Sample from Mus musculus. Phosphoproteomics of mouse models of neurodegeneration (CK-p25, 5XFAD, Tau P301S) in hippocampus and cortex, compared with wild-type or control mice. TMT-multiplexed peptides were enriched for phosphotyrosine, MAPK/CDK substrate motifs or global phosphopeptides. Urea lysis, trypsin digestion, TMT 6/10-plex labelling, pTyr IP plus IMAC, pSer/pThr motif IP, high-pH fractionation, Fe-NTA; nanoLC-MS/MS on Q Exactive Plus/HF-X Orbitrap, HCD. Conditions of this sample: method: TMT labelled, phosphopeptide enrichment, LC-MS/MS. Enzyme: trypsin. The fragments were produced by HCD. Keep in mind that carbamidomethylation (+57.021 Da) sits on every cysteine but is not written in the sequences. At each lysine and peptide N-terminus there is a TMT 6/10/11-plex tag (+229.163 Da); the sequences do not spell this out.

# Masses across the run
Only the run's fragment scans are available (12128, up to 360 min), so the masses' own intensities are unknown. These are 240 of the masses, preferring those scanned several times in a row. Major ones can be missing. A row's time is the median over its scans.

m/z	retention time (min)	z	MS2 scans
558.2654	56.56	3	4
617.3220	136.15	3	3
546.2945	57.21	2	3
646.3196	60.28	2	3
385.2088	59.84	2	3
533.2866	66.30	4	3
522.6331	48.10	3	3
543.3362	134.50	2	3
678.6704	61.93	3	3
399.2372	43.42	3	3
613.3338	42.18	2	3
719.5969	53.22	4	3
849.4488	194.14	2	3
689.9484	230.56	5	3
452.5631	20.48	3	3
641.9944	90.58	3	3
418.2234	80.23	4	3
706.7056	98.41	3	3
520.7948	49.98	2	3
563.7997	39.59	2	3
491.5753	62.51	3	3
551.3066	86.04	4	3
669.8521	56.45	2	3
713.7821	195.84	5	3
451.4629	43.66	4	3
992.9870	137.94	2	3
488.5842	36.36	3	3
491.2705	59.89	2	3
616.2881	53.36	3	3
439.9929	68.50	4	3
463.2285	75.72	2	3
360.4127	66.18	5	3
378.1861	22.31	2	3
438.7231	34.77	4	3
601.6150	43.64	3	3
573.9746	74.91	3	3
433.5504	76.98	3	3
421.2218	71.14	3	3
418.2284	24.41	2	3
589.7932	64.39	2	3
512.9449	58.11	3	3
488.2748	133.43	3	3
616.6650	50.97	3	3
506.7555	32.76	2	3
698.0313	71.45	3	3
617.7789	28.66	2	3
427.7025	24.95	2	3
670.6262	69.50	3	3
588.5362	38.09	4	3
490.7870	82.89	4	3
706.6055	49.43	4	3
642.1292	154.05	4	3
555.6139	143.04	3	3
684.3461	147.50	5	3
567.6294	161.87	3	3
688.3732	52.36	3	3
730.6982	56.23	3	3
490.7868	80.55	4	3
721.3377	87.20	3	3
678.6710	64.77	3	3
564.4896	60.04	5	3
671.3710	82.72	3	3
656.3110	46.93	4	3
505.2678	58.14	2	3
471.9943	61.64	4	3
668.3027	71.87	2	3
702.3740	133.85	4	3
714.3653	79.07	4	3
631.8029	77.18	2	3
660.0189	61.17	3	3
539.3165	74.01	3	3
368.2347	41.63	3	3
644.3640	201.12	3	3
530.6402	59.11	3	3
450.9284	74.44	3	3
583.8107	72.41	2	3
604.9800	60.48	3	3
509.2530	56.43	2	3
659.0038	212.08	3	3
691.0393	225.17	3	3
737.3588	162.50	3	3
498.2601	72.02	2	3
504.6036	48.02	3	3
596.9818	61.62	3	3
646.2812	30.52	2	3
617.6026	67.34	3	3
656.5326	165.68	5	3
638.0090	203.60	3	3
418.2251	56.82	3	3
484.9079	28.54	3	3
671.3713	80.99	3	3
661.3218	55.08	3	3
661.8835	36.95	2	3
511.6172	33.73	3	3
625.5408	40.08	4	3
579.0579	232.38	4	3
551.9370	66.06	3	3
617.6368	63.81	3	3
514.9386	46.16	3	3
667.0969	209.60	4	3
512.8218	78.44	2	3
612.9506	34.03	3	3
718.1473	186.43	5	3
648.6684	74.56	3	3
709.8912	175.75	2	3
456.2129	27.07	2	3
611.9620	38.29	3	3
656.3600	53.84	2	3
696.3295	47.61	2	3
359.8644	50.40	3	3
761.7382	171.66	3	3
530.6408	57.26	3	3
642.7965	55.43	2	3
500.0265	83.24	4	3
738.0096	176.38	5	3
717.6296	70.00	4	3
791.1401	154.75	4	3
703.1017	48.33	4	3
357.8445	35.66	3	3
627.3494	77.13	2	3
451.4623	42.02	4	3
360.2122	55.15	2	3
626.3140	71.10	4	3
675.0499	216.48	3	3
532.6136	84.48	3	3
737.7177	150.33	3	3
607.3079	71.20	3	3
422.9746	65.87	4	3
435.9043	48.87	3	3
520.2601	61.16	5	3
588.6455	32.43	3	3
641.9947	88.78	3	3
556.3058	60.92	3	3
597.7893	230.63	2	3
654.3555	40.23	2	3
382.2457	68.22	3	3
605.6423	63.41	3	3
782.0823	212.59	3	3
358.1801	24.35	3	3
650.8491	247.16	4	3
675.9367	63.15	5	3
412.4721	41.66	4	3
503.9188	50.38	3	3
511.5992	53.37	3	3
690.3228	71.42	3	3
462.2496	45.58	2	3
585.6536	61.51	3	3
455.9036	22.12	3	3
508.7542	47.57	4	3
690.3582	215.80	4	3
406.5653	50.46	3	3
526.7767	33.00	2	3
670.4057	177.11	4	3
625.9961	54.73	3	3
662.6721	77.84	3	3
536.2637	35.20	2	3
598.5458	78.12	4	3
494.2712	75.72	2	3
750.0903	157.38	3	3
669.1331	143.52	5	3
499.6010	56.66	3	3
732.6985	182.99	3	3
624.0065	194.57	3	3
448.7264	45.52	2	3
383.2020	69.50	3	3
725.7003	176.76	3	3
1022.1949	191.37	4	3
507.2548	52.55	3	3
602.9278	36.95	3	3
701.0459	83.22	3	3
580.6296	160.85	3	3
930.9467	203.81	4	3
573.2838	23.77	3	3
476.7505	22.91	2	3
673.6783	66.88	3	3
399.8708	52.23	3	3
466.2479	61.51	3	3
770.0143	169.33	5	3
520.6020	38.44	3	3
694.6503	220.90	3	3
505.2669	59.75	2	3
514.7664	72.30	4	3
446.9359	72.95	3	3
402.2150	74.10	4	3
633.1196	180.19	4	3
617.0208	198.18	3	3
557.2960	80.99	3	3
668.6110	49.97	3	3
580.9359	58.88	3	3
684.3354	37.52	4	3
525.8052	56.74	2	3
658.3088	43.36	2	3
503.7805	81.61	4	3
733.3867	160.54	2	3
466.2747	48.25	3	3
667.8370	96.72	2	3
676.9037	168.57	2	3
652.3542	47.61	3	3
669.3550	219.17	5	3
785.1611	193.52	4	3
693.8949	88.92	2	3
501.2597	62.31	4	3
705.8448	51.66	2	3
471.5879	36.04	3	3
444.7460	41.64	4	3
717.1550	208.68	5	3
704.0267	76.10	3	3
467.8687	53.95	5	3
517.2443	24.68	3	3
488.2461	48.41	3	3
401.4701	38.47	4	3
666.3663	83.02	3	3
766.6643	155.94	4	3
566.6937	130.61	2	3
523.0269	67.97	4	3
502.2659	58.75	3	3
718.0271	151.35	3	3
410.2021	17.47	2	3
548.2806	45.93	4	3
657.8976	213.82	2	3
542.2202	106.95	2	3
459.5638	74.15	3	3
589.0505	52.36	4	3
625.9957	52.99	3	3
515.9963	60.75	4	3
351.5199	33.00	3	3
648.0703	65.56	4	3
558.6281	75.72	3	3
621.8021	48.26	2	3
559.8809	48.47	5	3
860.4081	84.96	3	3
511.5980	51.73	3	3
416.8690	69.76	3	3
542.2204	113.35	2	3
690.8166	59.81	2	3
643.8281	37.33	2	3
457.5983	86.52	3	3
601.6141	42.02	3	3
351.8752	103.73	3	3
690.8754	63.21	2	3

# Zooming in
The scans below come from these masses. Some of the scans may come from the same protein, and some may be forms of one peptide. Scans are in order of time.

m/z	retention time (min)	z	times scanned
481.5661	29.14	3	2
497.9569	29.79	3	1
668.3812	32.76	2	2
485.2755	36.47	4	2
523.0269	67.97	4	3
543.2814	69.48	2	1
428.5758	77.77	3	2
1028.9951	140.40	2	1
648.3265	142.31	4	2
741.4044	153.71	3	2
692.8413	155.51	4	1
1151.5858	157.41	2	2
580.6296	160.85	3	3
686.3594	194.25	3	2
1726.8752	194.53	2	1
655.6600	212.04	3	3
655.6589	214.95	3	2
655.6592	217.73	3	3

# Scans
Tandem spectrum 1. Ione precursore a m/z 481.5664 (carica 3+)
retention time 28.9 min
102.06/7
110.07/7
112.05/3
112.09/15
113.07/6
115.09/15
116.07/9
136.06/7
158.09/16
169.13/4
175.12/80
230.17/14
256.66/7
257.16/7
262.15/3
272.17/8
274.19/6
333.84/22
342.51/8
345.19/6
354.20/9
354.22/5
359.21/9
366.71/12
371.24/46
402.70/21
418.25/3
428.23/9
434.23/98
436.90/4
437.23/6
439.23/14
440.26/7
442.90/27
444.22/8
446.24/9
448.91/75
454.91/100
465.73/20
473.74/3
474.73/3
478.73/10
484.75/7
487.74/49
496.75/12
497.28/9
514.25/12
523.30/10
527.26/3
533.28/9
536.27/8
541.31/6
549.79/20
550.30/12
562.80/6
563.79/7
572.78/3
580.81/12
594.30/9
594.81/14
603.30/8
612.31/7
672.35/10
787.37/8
Proposed peptide: ESSRDTS[Phospho]PVR (prob. 0.85); else ESSRDT[Phospho]SPVR (prob. 0.10)
The peaks do not settle the modification site.
Source protein: CLIP-associating protein 2 (Clasp2, Q8BRT1)
Assignments (best match): y1 at 175.12; y2 at 274.19; y3 at 371.24; b1 at 359.21; b2 at 446.24; b3 at 533.28; b4(2+) at 345.19; b5(2+) at 402.70; y1-NH3 at 158.09; y2-NH3 at 257.16; y3-NH3 at 354.22; y4-H3PO4 at 440.26; y5-H3PO4 at 541.31; b2-H2O at 428.23; b4-NH3 at 672.35; b5-NH3 at 787.37; b6-H2O(2+) at 444.22; b7-H3PO4(2+) at 487.74; b8-H3PO4(2+) at 536.27; a2 at 418.25; prec-H3PO4(3+) at 448.91; Imm-E at 102.06; Imm-R-NH3 at 112.09; cleaved tag at 230.17

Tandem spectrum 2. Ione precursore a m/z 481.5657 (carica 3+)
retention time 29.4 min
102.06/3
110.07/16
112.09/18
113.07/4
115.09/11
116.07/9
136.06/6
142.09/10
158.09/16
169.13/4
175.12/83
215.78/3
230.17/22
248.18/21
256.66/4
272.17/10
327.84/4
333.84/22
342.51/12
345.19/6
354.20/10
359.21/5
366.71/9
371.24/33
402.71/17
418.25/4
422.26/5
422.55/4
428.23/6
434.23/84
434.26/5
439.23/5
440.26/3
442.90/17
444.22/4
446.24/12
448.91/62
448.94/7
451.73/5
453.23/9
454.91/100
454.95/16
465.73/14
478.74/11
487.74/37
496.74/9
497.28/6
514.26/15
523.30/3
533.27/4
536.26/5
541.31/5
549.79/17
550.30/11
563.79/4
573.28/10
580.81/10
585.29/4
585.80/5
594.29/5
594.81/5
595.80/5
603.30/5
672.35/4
The same precursor as scan 1. Shared peaks include scan 1's b1, b2, b3, b4(2+), b5(2+), y1 and y3.
Proposed peptide: ESSRDTS[Phospho]PVR (prob. 0.95)
Source protein: CLIP-associating protein 2 (Clasp2, Q8BRT1)
Assignments: y1 at 175.12; y3 at 371.24; b1 at 359.21; b2 at 446.24; b3 at 533.27; b4(2+) at 345.19; b5(2+) at 402.71; b6(2+) at 453.23; y1-NH3 at 158.09; y4-H3PO4 at 440.26; y5-H3PO4 at 541.31; b4-NH3 at 672.35; b6-H2O(2+) at 444.22; b7-H3PO4(2+) at 487.74; b8-H3PO4(2+) at 536.26; b9-H3PO4(2+) at 585.80; a2 at 418.25; prec-H3PO4(3+) at 448.91; Imm-E at 102.06; Imm-R-NH3 at 112.09; cleaved tag at 230.17

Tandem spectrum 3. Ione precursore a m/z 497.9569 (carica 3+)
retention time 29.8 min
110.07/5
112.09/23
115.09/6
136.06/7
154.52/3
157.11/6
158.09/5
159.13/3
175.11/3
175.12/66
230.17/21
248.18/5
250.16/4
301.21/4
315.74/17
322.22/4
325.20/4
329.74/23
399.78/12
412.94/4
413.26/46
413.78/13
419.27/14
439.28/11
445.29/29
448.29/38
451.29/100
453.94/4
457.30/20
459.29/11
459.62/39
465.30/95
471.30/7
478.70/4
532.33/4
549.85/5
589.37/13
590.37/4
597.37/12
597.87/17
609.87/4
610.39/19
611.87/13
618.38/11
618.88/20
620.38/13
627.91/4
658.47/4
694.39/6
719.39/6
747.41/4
Proposed peptide: AKPAS[Phospho]PARR (prob. 0.99)
Source protein: Microtubule-associated protein 1A (Map1a, Q9QYR6)
Assignments: y1 at 175.12; y4(2+) at 250.16; b1 at 301.21; b2 at 658.47; b2(2+) at 329.74; b4(2+) at 413.78; y1-H2O at 157.11; y1-NH3 at 158.09; b5-H3PO4(2+) at 448.29; b7-H3PO4(2+) at 532.33; b8-H3PO4(2+) at 610.39; prec-H3PO4(3+) at 465.30; internal PAR at 325.20; Imm-R-NH3 at 112.09; cleaved tag at 230.17

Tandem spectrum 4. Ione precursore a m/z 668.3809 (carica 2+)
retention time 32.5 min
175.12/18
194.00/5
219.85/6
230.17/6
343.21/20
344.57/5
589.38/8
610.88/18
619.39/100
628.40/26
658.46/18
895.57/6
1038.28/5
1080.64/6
Proposed peptide: AKPAS[Phospho]PAR (prob. 0.90)
Source protein: Microtubule-associated protein 1A (Map1a, Q9QYR6)
Assignments: y1 at 175.12; y3 at 343.21; b2 at 658.46; b5-H3PO4 at 895.57; prec-H3PO4(2+) at 619.39; cleaved tag at 230.17

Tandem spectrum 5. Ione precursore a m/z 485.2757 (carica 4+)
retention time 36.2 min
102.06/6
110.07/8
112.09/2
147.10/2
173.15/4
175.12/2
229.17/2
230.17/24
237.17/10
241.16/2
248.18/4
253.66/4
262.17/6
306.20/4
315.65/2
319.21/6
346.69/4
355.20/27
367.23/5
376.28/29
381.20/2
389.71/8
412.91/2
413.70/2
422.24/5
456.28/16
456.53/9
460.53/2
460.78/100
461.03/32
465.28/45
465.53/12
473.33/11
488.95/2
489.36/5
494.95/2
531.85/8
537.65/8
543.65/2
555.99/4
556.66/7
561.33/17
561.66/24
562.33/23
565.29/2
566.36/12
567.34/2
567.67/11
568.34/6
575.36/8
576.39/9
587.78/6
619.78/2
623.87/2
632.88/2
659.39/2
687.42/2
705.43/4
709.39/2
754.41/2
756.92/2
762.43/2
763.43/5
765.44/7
Proposed peptide: HRADS[Phospho]KESLK (prob. 0.99)
Source protein: Microtubule-associated protein 1A (Map1a, Q9QYR6)
Assignments: y1 at 376.28; y2 at 489.36; y3 at 576.39; y4 at 705.43; y5(2+) at 531.85; b1 at 367.23; b2(2+) at 262.17; b4 at 709.39; b4(2+) at 355.20; y4-H2O at 687.42; y7-H3PO4(2+) at 623.87; y8-H3PO4(2+) at 659.39; b2-NH3(2+) at 253.66; b4-NH3(2+) at 346.69; b5-H3PO4(2+) at 389.71; b6-H3PO4(2+) at 568.34; prec-H3PO4(4+) at 460.78; Imm-E at 102.06; Imm-H at 110.07; Imm-R-NH3 at 112.09; cleaved tag at 230.17; prec-H3PO4(4+)+i at 461.03

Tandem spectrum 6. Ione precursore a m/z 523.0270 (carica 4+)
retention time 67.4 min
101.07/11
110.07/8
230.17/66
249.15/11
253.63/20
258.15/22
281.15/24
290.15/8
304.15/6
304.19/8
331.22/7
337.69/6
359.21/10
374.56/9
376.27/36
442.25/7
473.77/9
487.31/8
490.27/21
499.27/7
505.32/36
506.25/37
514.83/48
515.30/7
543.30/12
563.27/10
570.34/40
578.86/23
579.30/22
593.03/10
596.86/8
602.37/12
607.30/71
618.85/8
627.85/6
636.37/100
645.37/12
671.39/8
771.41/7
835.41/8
Proposed peptide: EM[Oxidation]TLDQKS[Phospho]PEK (prob. 0.99)
Source protein: Microtubule-associated protein 1A (Map1a, Q9QYR6)
Assignments: y1 at 376.27; y2 at 505.32; y3 at 602.37; y6(2+) at 627.85; b1 at 359.21; b2 at 506.25; b3 at 607.30; b5 at 835.41; y2-H2O at 487.31; y4-H3PO4 at 671.39; y5-H3PO4(2+) at 514.83; y6-H3PO4(2+) at 578.86; y7-H3PO4(2+) at 636.37; b2-CH4SO at 442.25; b3-CH4SO at 543.30; b5-CH4SO at 771.41; a1 at 331.22; a3 at 579.30; Imm-Q at 101.07; cleaved tag at 230.17

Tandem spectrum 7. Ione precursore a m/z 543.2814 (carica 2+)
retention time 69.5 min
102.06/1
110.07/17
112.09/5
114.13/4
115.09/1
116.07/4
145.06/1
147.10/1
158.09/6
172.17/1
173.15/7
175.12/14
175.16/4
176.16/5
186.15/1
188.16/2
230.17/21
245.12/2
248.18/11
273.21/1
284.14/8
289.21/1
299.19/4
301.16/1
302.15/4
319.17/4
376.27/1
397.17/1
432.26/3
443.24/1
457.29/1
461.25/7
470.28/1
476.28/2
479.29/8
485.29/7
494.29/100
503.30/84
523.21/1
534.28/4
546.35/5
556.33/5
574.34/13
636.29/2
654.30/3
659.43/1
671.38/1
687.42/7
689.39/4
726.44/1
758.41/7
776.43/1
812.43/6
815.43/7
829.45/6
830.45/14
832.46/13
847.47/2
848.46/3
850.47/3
Proposed peptide: S[Phospho]GSIIGSR (prob. 0.99)
Source protein: Serine/arginine-rich splicing factor 7 (Srsf7, Q8BL97)
Assignments: y1 at 175.12; y3 at 319.17; y4 at 432.26; y7 at 689.39; b1 at 397.17; b4 at 654.30; y1-NH3 at 158.09; y2-NH3 at 245.12; y3-H2O at 301.16; y3-NH3 at 302.15; y7-H2O at 671.38; b3-H3PO4 at 443.24; b3-H2O at 523.21; b4-H3PO4 at 556.33; b4-H2O at 636.29; b6-H3PO4 at 726.44; prec-H3PO4(2+) at 494.29; prec-H2O(2+) at 534.28; Imm-R-NH3 at 112.09; cleaved tag at 230.17

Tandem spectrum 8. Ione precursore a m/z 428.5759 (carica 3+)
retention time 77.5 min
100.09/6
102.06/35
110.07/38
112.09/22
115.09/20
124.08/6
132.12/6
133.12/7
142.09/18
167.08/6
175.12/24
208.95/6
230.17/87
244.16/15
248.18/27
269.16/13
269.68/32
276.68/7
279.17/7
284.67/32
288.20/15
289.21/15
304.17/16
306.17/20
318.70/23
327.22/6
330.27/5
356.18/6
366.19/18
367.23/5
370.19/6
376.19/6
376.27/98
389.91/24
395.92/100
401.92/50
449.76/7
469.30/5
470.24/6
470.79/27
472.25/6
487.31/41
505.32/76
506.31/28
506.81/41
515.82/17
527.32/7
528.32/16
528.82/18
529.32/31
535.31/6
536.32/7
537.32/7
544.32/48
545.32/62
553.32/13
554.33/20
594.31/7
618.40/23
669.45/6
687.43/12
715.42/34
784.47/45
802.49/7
Proposed peptide: no peptide assigned

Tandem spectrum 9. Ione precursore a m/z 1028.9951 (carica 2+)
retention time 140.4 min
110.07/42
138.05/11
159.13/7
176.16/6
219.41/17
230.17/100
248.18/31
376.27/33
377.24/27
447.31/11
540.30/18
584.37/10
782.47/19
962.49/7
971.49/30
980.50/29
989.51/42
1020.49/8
Proposed peptide: FYYSSGSSS[Phospho]PTHAK (prob. 0.45); else FYYS[Phospho]SGSSSPTHAK (prob. 0.10); else FYYSSGS[Phospho]SSPTHAK (prob. 0.10); else FYYSSGSS[Phospho]SPTHAK (prob. 0.10)
The peaks do not settle the modification site.
Source protein: Claudin-11 (Cldn11, Q60771), if the peptide is right
Assignments (best match): y1 at 376.27; y2 at 447.31; y3 at 584.37; y5 at 782.47; b1 at 377.24; b2 at 540.30; Imm-H at 110.07; cleaved tag at 230.17

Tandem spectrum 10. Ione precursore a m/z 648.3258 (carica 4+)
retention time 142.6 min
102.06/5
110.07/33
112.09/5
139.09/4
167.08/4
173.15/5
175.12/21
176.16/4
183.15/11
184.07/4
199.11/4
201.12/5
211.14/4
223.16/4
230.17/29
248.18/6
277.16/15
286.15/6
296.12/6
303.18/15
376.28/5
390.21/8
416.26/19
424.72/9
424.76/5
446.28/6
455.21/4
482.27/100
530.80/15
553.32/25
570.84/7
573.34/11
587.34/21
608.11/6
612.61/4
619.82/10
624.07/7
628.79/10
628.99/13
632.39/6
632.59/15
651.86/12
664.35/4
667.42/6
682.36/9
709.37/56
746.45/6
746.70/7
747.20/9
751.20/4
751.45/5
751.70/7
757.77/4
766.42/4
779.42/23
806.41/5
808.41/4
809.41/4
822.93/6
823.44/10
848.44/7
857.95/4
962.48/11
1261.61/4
Proposed peptide: TCKDPIEDINS[Phospho]PEHIQR (prob. 0.99)
Source protein: Gamma-aminobutyric acid type B receptor subunit 2 (Gabbr2, Q80T41)
Assignments: y1 at 175.12; y2 at 303.18; y3 at 416.26; y4 at 553.32; y4(2+) at 277.16; y5 at 682.36; y6 at 779.42; y6(2+) at 390.21; b3(2+) at 424.76; b4(2+) at 482.27; b5(2+) at 530.80; b6(2+) at 587.34; b7(2+) at 651.86; b8(2+) at 709.37; b10(2+) at 822.93; y2-NH3 at 286.15; y5-H2O at 664.35; y7-H3PO4 at 848.44; y7-H3PO4(2+) at 424.72; y8-H3PO4 at 962.48; internal PI-CO at 183.15; internal PI at 211.14; internal DPIE at 455.21; Imm-E at 102.06; Imm-H at 110.07; Imm-R-NH3 at 112.09; cleaved tag at 230.17; b10(2+)+i at 823.44

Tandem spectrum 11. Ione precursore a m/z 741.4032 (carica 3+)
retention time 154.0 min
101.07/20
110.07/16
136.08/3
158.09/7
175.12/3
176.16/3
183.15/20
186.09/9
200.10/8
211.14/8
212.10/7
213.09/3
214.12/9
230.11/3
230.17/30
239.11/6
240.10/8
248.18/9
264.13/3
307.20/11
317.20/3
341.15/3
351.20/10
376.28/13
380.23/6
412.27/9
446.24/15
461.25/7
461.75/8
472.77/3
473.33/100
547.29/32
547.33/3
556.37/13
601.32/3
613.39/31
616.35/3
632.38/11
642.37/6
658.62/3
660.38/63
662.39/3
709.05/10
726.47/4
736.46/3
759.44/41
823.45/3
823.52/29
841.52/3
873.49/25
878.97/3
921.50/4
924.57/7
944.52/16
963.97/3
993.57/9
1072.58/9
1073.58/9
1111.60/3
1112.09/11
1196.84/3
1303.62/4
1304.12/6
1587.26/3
Proposed peptide: SETLVNAQQTPLGT[Phospho]PK (prob. 0.99)
Source protein: Paralemmin-1 (Palm, Q9Z0P4)
Assignments: y1 at 376.28; y2 at 473.33; y6 at 921.50; y6(2+) at 461.25; b1 at 317.20; b2 at 446.24; b3 at 547.29; b4 at 660.38; b5 at 759.44; b6 at 873.49; b7 at 944.52; b8 at 1072.58; y3-H3PO4 at 556.37; y4-H3PO4 at 613.39; y4-H3PO4(2+) at 307.20; y5-H3PO4 at 726.47; y6-H3PO4 at 823.52; y6-H3PO4(2+) at 412.27; y7-H3PO4 at 924.57; a4 at 632.38; prec(2+) at 1111.60; internal NA-CO at 158.09; internal PL-CO at 183.15; internal NA at 186.09; internal AQ at 200.10; internal PL at 211.14; internal QT-H2O at 212.10; internal VN at 214.12; internal QT at 230.11; Imm-Q at 101.07; cleaved tag at 230.17; y6(2+)+i at 461.75; b8+i at 1073.58

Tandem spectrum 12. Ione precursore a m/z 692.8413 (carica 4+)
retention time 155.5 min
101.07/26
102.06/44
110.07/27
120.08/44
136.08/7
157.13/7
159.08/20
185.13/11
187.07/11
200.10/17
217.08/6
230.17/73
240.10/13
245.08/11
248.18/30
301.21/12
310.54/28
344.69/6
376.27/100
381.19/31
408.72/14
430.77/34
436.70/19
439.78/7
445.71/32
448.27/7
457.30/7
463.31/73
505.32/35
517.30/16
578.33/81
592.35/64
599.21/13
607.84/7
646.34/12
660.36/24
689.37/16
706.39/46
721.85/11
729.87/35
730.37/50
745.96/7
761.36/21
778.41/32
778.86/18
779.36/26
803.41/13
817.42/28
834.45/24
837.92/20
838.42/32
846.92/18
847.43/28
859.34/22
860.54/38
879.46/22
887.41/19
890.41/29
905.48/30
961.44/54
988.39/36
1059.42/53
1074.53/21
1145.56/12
Proposed peptide: GFKS[Phospho]PPCEDFSVTGESEK (prob. 0.99)
Source protein: Microtubule-associated protein 1A (Map1a, Q9QYR6)
Assignments: y1 at 376.27; y2 at 505.32; y3 at 592.35; y5 at 778.41; y6 at 879.46; b9(2+) at 778.86; b4-H3PO4 at 860.54; b4-H3PO4(2+) at 430.77; b7-H3PO4(2+) at 607.84; b9-H3PO4(2+) at 729.87; b10-H3PO4(2+) at 803.41; b11-H3PO4(2+) at 846.92; b11-NH3(2+) at 887.41; internal PPCED at 599.21; Imm-E at 102.06; Imm-F at 120.08; cleaved tag at 230.17; b9-H3PO4(2+)+i at 730.37; b9(2+)+i at 779.36; b11-H3PO4(2+)+i at 847.43

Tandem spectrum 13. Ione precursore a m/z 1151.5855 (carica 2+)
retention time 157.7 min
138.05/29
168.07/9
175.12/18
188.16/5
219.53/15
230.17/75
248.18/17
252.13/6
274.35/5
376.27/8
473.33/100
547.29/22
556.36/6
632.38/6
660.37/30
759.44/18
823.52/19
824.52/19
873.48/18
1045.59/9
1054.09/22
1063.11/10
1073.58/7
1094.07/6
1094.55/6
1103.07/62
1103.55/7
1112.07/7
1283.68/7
Against scan 11, this peptide measures about 79.97 Da heavier. The peaks in common include that scan's b3, b4, b5, b6, y1 and y2.
Proposed peptide: SETLVNAQQT[Phospho]PLGT[Phospho]PK (prob. 0.90)
Source protein: Paralemmin-1 (Palm, Q9Z0P4)
Assignments: y1 at 376.27; y2 at 473.33; b3 at 547.29; b4 at 660.37; b5 at 759.44; b6 at 873.48; y3-H3PO4 at 556.36; y6-H3PO4 at 823.52; b10-H3PO4 at 1283.68; a4 at 632.38; cleaved tag at 230.17; y6-H3PO4+i at 824.52

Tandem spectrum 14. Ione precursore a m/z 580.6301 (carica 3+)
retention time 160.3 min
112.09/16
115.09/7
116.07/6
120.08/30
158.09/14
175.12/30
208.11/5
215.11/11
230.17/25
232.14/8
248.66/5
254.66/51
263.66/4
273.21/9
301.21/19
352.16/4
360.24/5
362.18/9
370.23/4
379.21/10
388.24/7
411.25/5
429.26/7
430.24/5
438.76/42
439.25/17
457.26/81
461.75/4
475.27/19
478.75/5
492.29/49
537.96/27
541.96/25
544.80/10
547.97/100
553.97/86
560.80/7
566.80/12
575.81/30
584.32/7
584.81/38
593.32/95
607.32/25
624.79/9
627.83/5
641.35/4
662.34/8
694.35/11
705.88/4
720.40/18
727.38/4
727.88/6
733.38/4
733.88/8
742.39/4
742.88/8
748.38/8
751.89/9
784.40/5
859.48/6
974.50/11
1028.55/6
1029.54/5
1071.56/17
Proposed peptide: ASS[Phospho]PPDRIDIFGR (prob. 0.99)
Source protein: Arginine and glutamate-rich protein 1 (Arglu1, Q3UL36)
Assignments: y1 at 175.12; y2 at 232.14; y3 at 379.21; y4 at 492.29; y5 at 607.32; y6 at 720.40; y7(2+) at 438.76; y9(2+) at 544.80; y10(2+) at 593.32; b1 at 301.21; b2 at 388.24; b9(2+) at 624.79; y1-NH3 at 158.09; y2-NH3 at 215.11; y3-NH3 at 362.18; y4-NH3 at 475.27; y7-NH3 at 859.48; y7-NH3(2+) at 430.24; y8-NH3 at 974.50; y9-NH3 at 1071.56; y10-H2O(2+) at 584.32; y10-NH3(2+) at 584.81; y11-H3PO4(2+) at 627.83; b2-H2O at 370.23; b3-H3PO4 at 457.26; b7-H3PO4(2+) at 461.75; b9-H3PO4(2+) at 575.81; b11-H3PO4(2+) at 705.88; a1 at 273.21; a2 at 360.24; prec-H3PO4(3+) at 547.97; internal PPDRID at 694.35; Imm-R-NH3 at 112.09; Imm-F at 120.08; cleaved tag at 230.17

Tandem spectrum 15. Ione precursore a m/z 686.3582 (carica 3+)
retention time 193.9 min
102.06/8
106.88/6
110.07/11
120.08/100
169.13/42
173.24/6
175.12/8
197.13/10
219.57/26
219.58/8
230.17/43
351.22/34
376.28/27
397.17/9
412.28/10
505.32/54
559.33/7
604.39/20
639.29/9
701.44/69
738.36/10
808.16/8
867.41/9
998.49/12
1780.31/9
Proposed peptide: S[Phospho]IEVENDFLPVEK (prob. 0.99)
Source protein: SH3 domain-containing kinase-binding protein 1 (Sh3kbp1, Q8R550)
Assignments: y1 at 376.28; y2 at 505.32; y3 at 604.39; y4 at 701.44; y4(2+) at 351.22; b1 at 397.17; b3 at 639.29; b4 at 738.36; b5 at 867.41; b2-H3PO4 at 412.28; b7-H3PO4 at 998.49; internal PV-CO at 169.13; internal PV at 197.13; Imm-E at 102.06; Imm-F at 120.08; cleaved tag at 230.17

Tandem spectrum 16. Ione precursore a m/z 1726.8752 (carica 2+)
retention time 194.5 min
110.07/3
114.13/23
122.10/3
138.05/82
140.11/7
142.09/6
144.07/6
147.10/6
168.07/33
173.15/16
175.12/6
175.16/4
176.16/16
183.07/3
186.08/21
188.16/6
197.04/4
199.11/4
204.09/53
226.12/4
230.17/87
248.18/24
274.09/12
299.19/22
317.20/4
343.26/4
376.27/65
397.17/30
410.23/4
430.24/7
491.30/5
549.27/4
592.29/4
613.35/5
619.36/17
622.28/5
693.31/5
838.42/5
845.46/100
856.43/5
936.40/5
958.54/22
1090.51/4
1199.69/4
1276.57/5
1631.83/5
Proposed peptide: S[Phospho]PQAQDTLGSLAGGQTGCTIQLLPEQDK via the M+1 peak (prob. 0.85)
Source protein: Microtubule-associated protein 1A (Map1a, Q9QYR6)
Assignments: y1 at 376.27; y2 at 491.30; y3 at 619.36; y5 at 845.46; y6 at 958.54; y8 at 1199.69; b1 at 397.17; b3 at 622.28; b4 at 693.31; b6 at 936.40; b6-H3PO4 at 838.42; b10-H2O at 1276.57; cleaved tag at 230.17

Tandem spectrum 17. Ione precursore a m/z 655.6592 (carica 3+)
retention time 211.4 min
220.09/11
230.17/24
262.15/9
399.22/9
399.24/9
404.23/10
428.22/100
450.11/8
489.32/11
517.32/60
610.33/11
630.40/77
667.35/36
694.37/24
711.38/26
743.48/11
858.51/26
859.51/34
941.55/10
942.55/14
Proposed peptide: SSLLLDTVTS[Phospho]IPS[Phospho]SR (prob. 0.35); else SSLLLDT[Phospho]VTSIPS[Phospho]SR (prob. 0.25); else SSLLLDTVT[Phospho]SIPS[Phospho]SR (prob. 0.20); else SSLLLDTVTS[Phospho]IPSS[Phospho]R (prob. 0.05)
The peaks do not settle the modification site.
Source protein: Microtubule-associated protein 1A (Map1a, Q9QYR6)
Assignments (best match): y2 at 262.15; b2 at 404.23; b3 at 517.32; b4 at 630.40; b5 at 743.48; b6 at 858.51; y4-H3PO4 at 428.22; b7-H2O at 941.55; a3 at 489.32; cleaved tag at 230.17

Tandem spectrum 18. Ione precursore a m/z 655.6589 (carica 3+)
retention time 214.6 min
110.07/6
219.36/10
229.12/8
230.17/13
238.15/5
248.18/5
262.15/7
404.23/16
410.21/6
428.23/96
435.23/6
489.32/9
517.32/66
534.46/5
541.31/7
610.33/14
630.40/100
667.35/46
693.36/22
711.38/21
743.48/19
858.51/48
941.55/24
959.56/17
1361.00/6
Proposed peptide: SSLLLDTVTS[Phospho]IPS[Phospho]SR (prob. 0.60); else SSLLLDTVT[Phospho]SIPS[Phospho]SR (prob. 0.30)
The peaks do not settle the modification site.
Source protein: Microtubule-associated protein 1A (Map1a, Q9QYR6)
Assignments (best match): y2 at 262.15; b2 at 404.23; b3 at 517.32; b4 at 630.40; b5 at 743.48; b6 at 858.51; b7 at 959.56; y4-H3PO4 at 428.23; y5-H3PO4 at 541.31; b7-H2O at 941.55; a3 at 489.32; internal LD at 229.12; cleaved tag at 230.17

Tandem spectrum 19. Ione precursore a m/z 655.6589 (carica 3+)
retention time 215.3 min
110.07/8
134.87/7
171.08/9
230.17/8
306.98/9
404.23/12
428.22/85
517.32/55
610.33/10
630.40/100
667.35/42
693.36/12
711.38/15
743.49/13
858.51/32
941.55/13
Proposed peptide: SSLLLDTVTS[Phospho]IPS[Phospho]SR (prob. 0.25); else SSLLLDTVT[Phospho]SIPS[Phospho]SR (prob. 0.20); else SSLLLDT[Phospho]VTSIPS[Phospho]SR (prob. 0.15); else SSLLLDTVTS[Phospho]IPSS[Phospho]R (prob. 0.10)
The peaks do not settle the modification site.
Source protein: Microtubule-associated protein 1A (Map1a, Q9QYR6), if the peptide is right
Assignments (best match): b2 at 404.23; b3 at 517.32; b4 at 630.40; b5 at 743.49; b6 at 858.51; y4-H3PO4 at 428.22; b7-H2O at 941.55; cleaved tag at 230.17

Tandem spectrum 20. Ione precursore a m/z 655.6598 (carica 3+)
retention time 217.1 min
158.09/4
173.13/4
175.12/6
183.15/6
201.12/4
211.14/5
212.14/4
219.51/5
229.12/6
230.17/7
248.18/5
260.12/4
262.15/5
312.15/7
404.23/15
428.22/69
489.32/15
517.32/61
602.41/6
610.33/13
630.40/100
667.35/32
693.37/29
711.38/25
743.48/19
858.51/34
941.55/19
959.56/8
Proposed peptide: SSLLLDTVTS[Phospho]IPS[Phospho]SR (prob. 0.50); else SSLLLDTVT[Phospho]SIPS[Phospho]SR (prob. 0.35)
The peaks do not settle the modification site.
Source protein: Microtubule-associated protein 1A (Map1a, Q9QYR6)
Assignments (best match): y1 at 175.12; y2 at 262.15; b2 at 404.23; b3 at 517.32; b4 at 630.40; b5 at 743.48; b6 at 858.51; b7 at 959.56; y1-NH3 at 158.09; y4-H3PO4 at 428.22; b7-H2O at 941.55; a3 at 489.32; a4 at 602.41; internal SL-CO at 173.13; internal IP-CO at 183.15; internal SL at 201.12; internal IP at 211.14; internal LD at 229.12; cleaved tag at 230.17

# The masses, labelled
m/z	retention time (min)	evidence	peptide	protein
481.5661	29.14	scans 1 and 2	ESSRDTS[Phospho]PVR	Clasp2
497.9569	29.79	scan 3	AKPAS[Phospho]PARR	Map1a
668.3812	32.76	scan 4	AKPAS[Phospho]PAR	Map1a
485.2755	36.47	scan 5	HRADS[Phospho]KESLK	Map1a
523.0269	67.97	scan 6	EM[Oxidation]TLDQKS[Phospho]PEK	Map1a
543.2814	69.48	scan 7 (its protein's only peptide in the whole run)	S[Phospho]GSIIGSR	Srsf7 (rests on one peptide)
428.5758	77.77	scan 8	unknown	-
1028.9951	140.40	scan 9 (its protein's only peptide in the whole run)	FYYSSGSSS[Phospho]PTHAK (only a guess)	Cldn11, if the peptide is right (rests on one peptide)
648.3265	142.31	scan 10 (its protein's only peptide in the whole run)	TCKDPIEDINS[Phospho]PEHIQR	Gabbr2 (rests on one peptide)
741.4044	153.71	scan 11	SETLVNAQQTPLGT[Phospho]PK	Palm
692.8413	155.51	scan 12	GFKS[Phospho]PPCEDFSVTGESEK	Map1a
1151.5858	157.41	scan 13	SETLVNAQQT[Phospho]PLGT[Phospho]PK	Palm
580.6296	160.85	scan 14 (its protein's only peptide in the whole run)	ASS[Phospho]PPDRIDIFGR	Arglu1 (rests on one peptide)
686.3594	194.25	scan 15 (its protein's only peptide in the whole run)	S[Phospho]IEVENDFLPVEK	Sh3kbp1 (rests on one peptide)
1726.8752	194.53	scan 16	S[Phospho]PQAQDTLGSLAGGQTGCTIQLLPEQDK via the M+1 peak	Map1a
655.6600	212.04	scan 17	SSLLLDTVTS[Phospho]IPS[Phospho]SR (site uncertain)	Map1a
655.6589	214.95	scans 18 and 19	SSLLLDTVTS[Phospho]IPS[Phospho]SR (site uncertain)	Map1a
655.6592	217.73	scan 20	SSLLLDTVTS[Phospho]IPS[Phospho]SR (site uncertain)	Map1a

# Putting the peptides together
- Scans 3, 4, 5, 6, 12, 16, 17, 18 and 20: 7 peptides of Microtubule-associated protein 1A (Map1a, Q9QYR6). These scans cover residues 315-324, 864-878, 905-922, 1062-1089, 1573-1583 and 2587-2595 of its 2776 residues. Scan 19 may belong here too.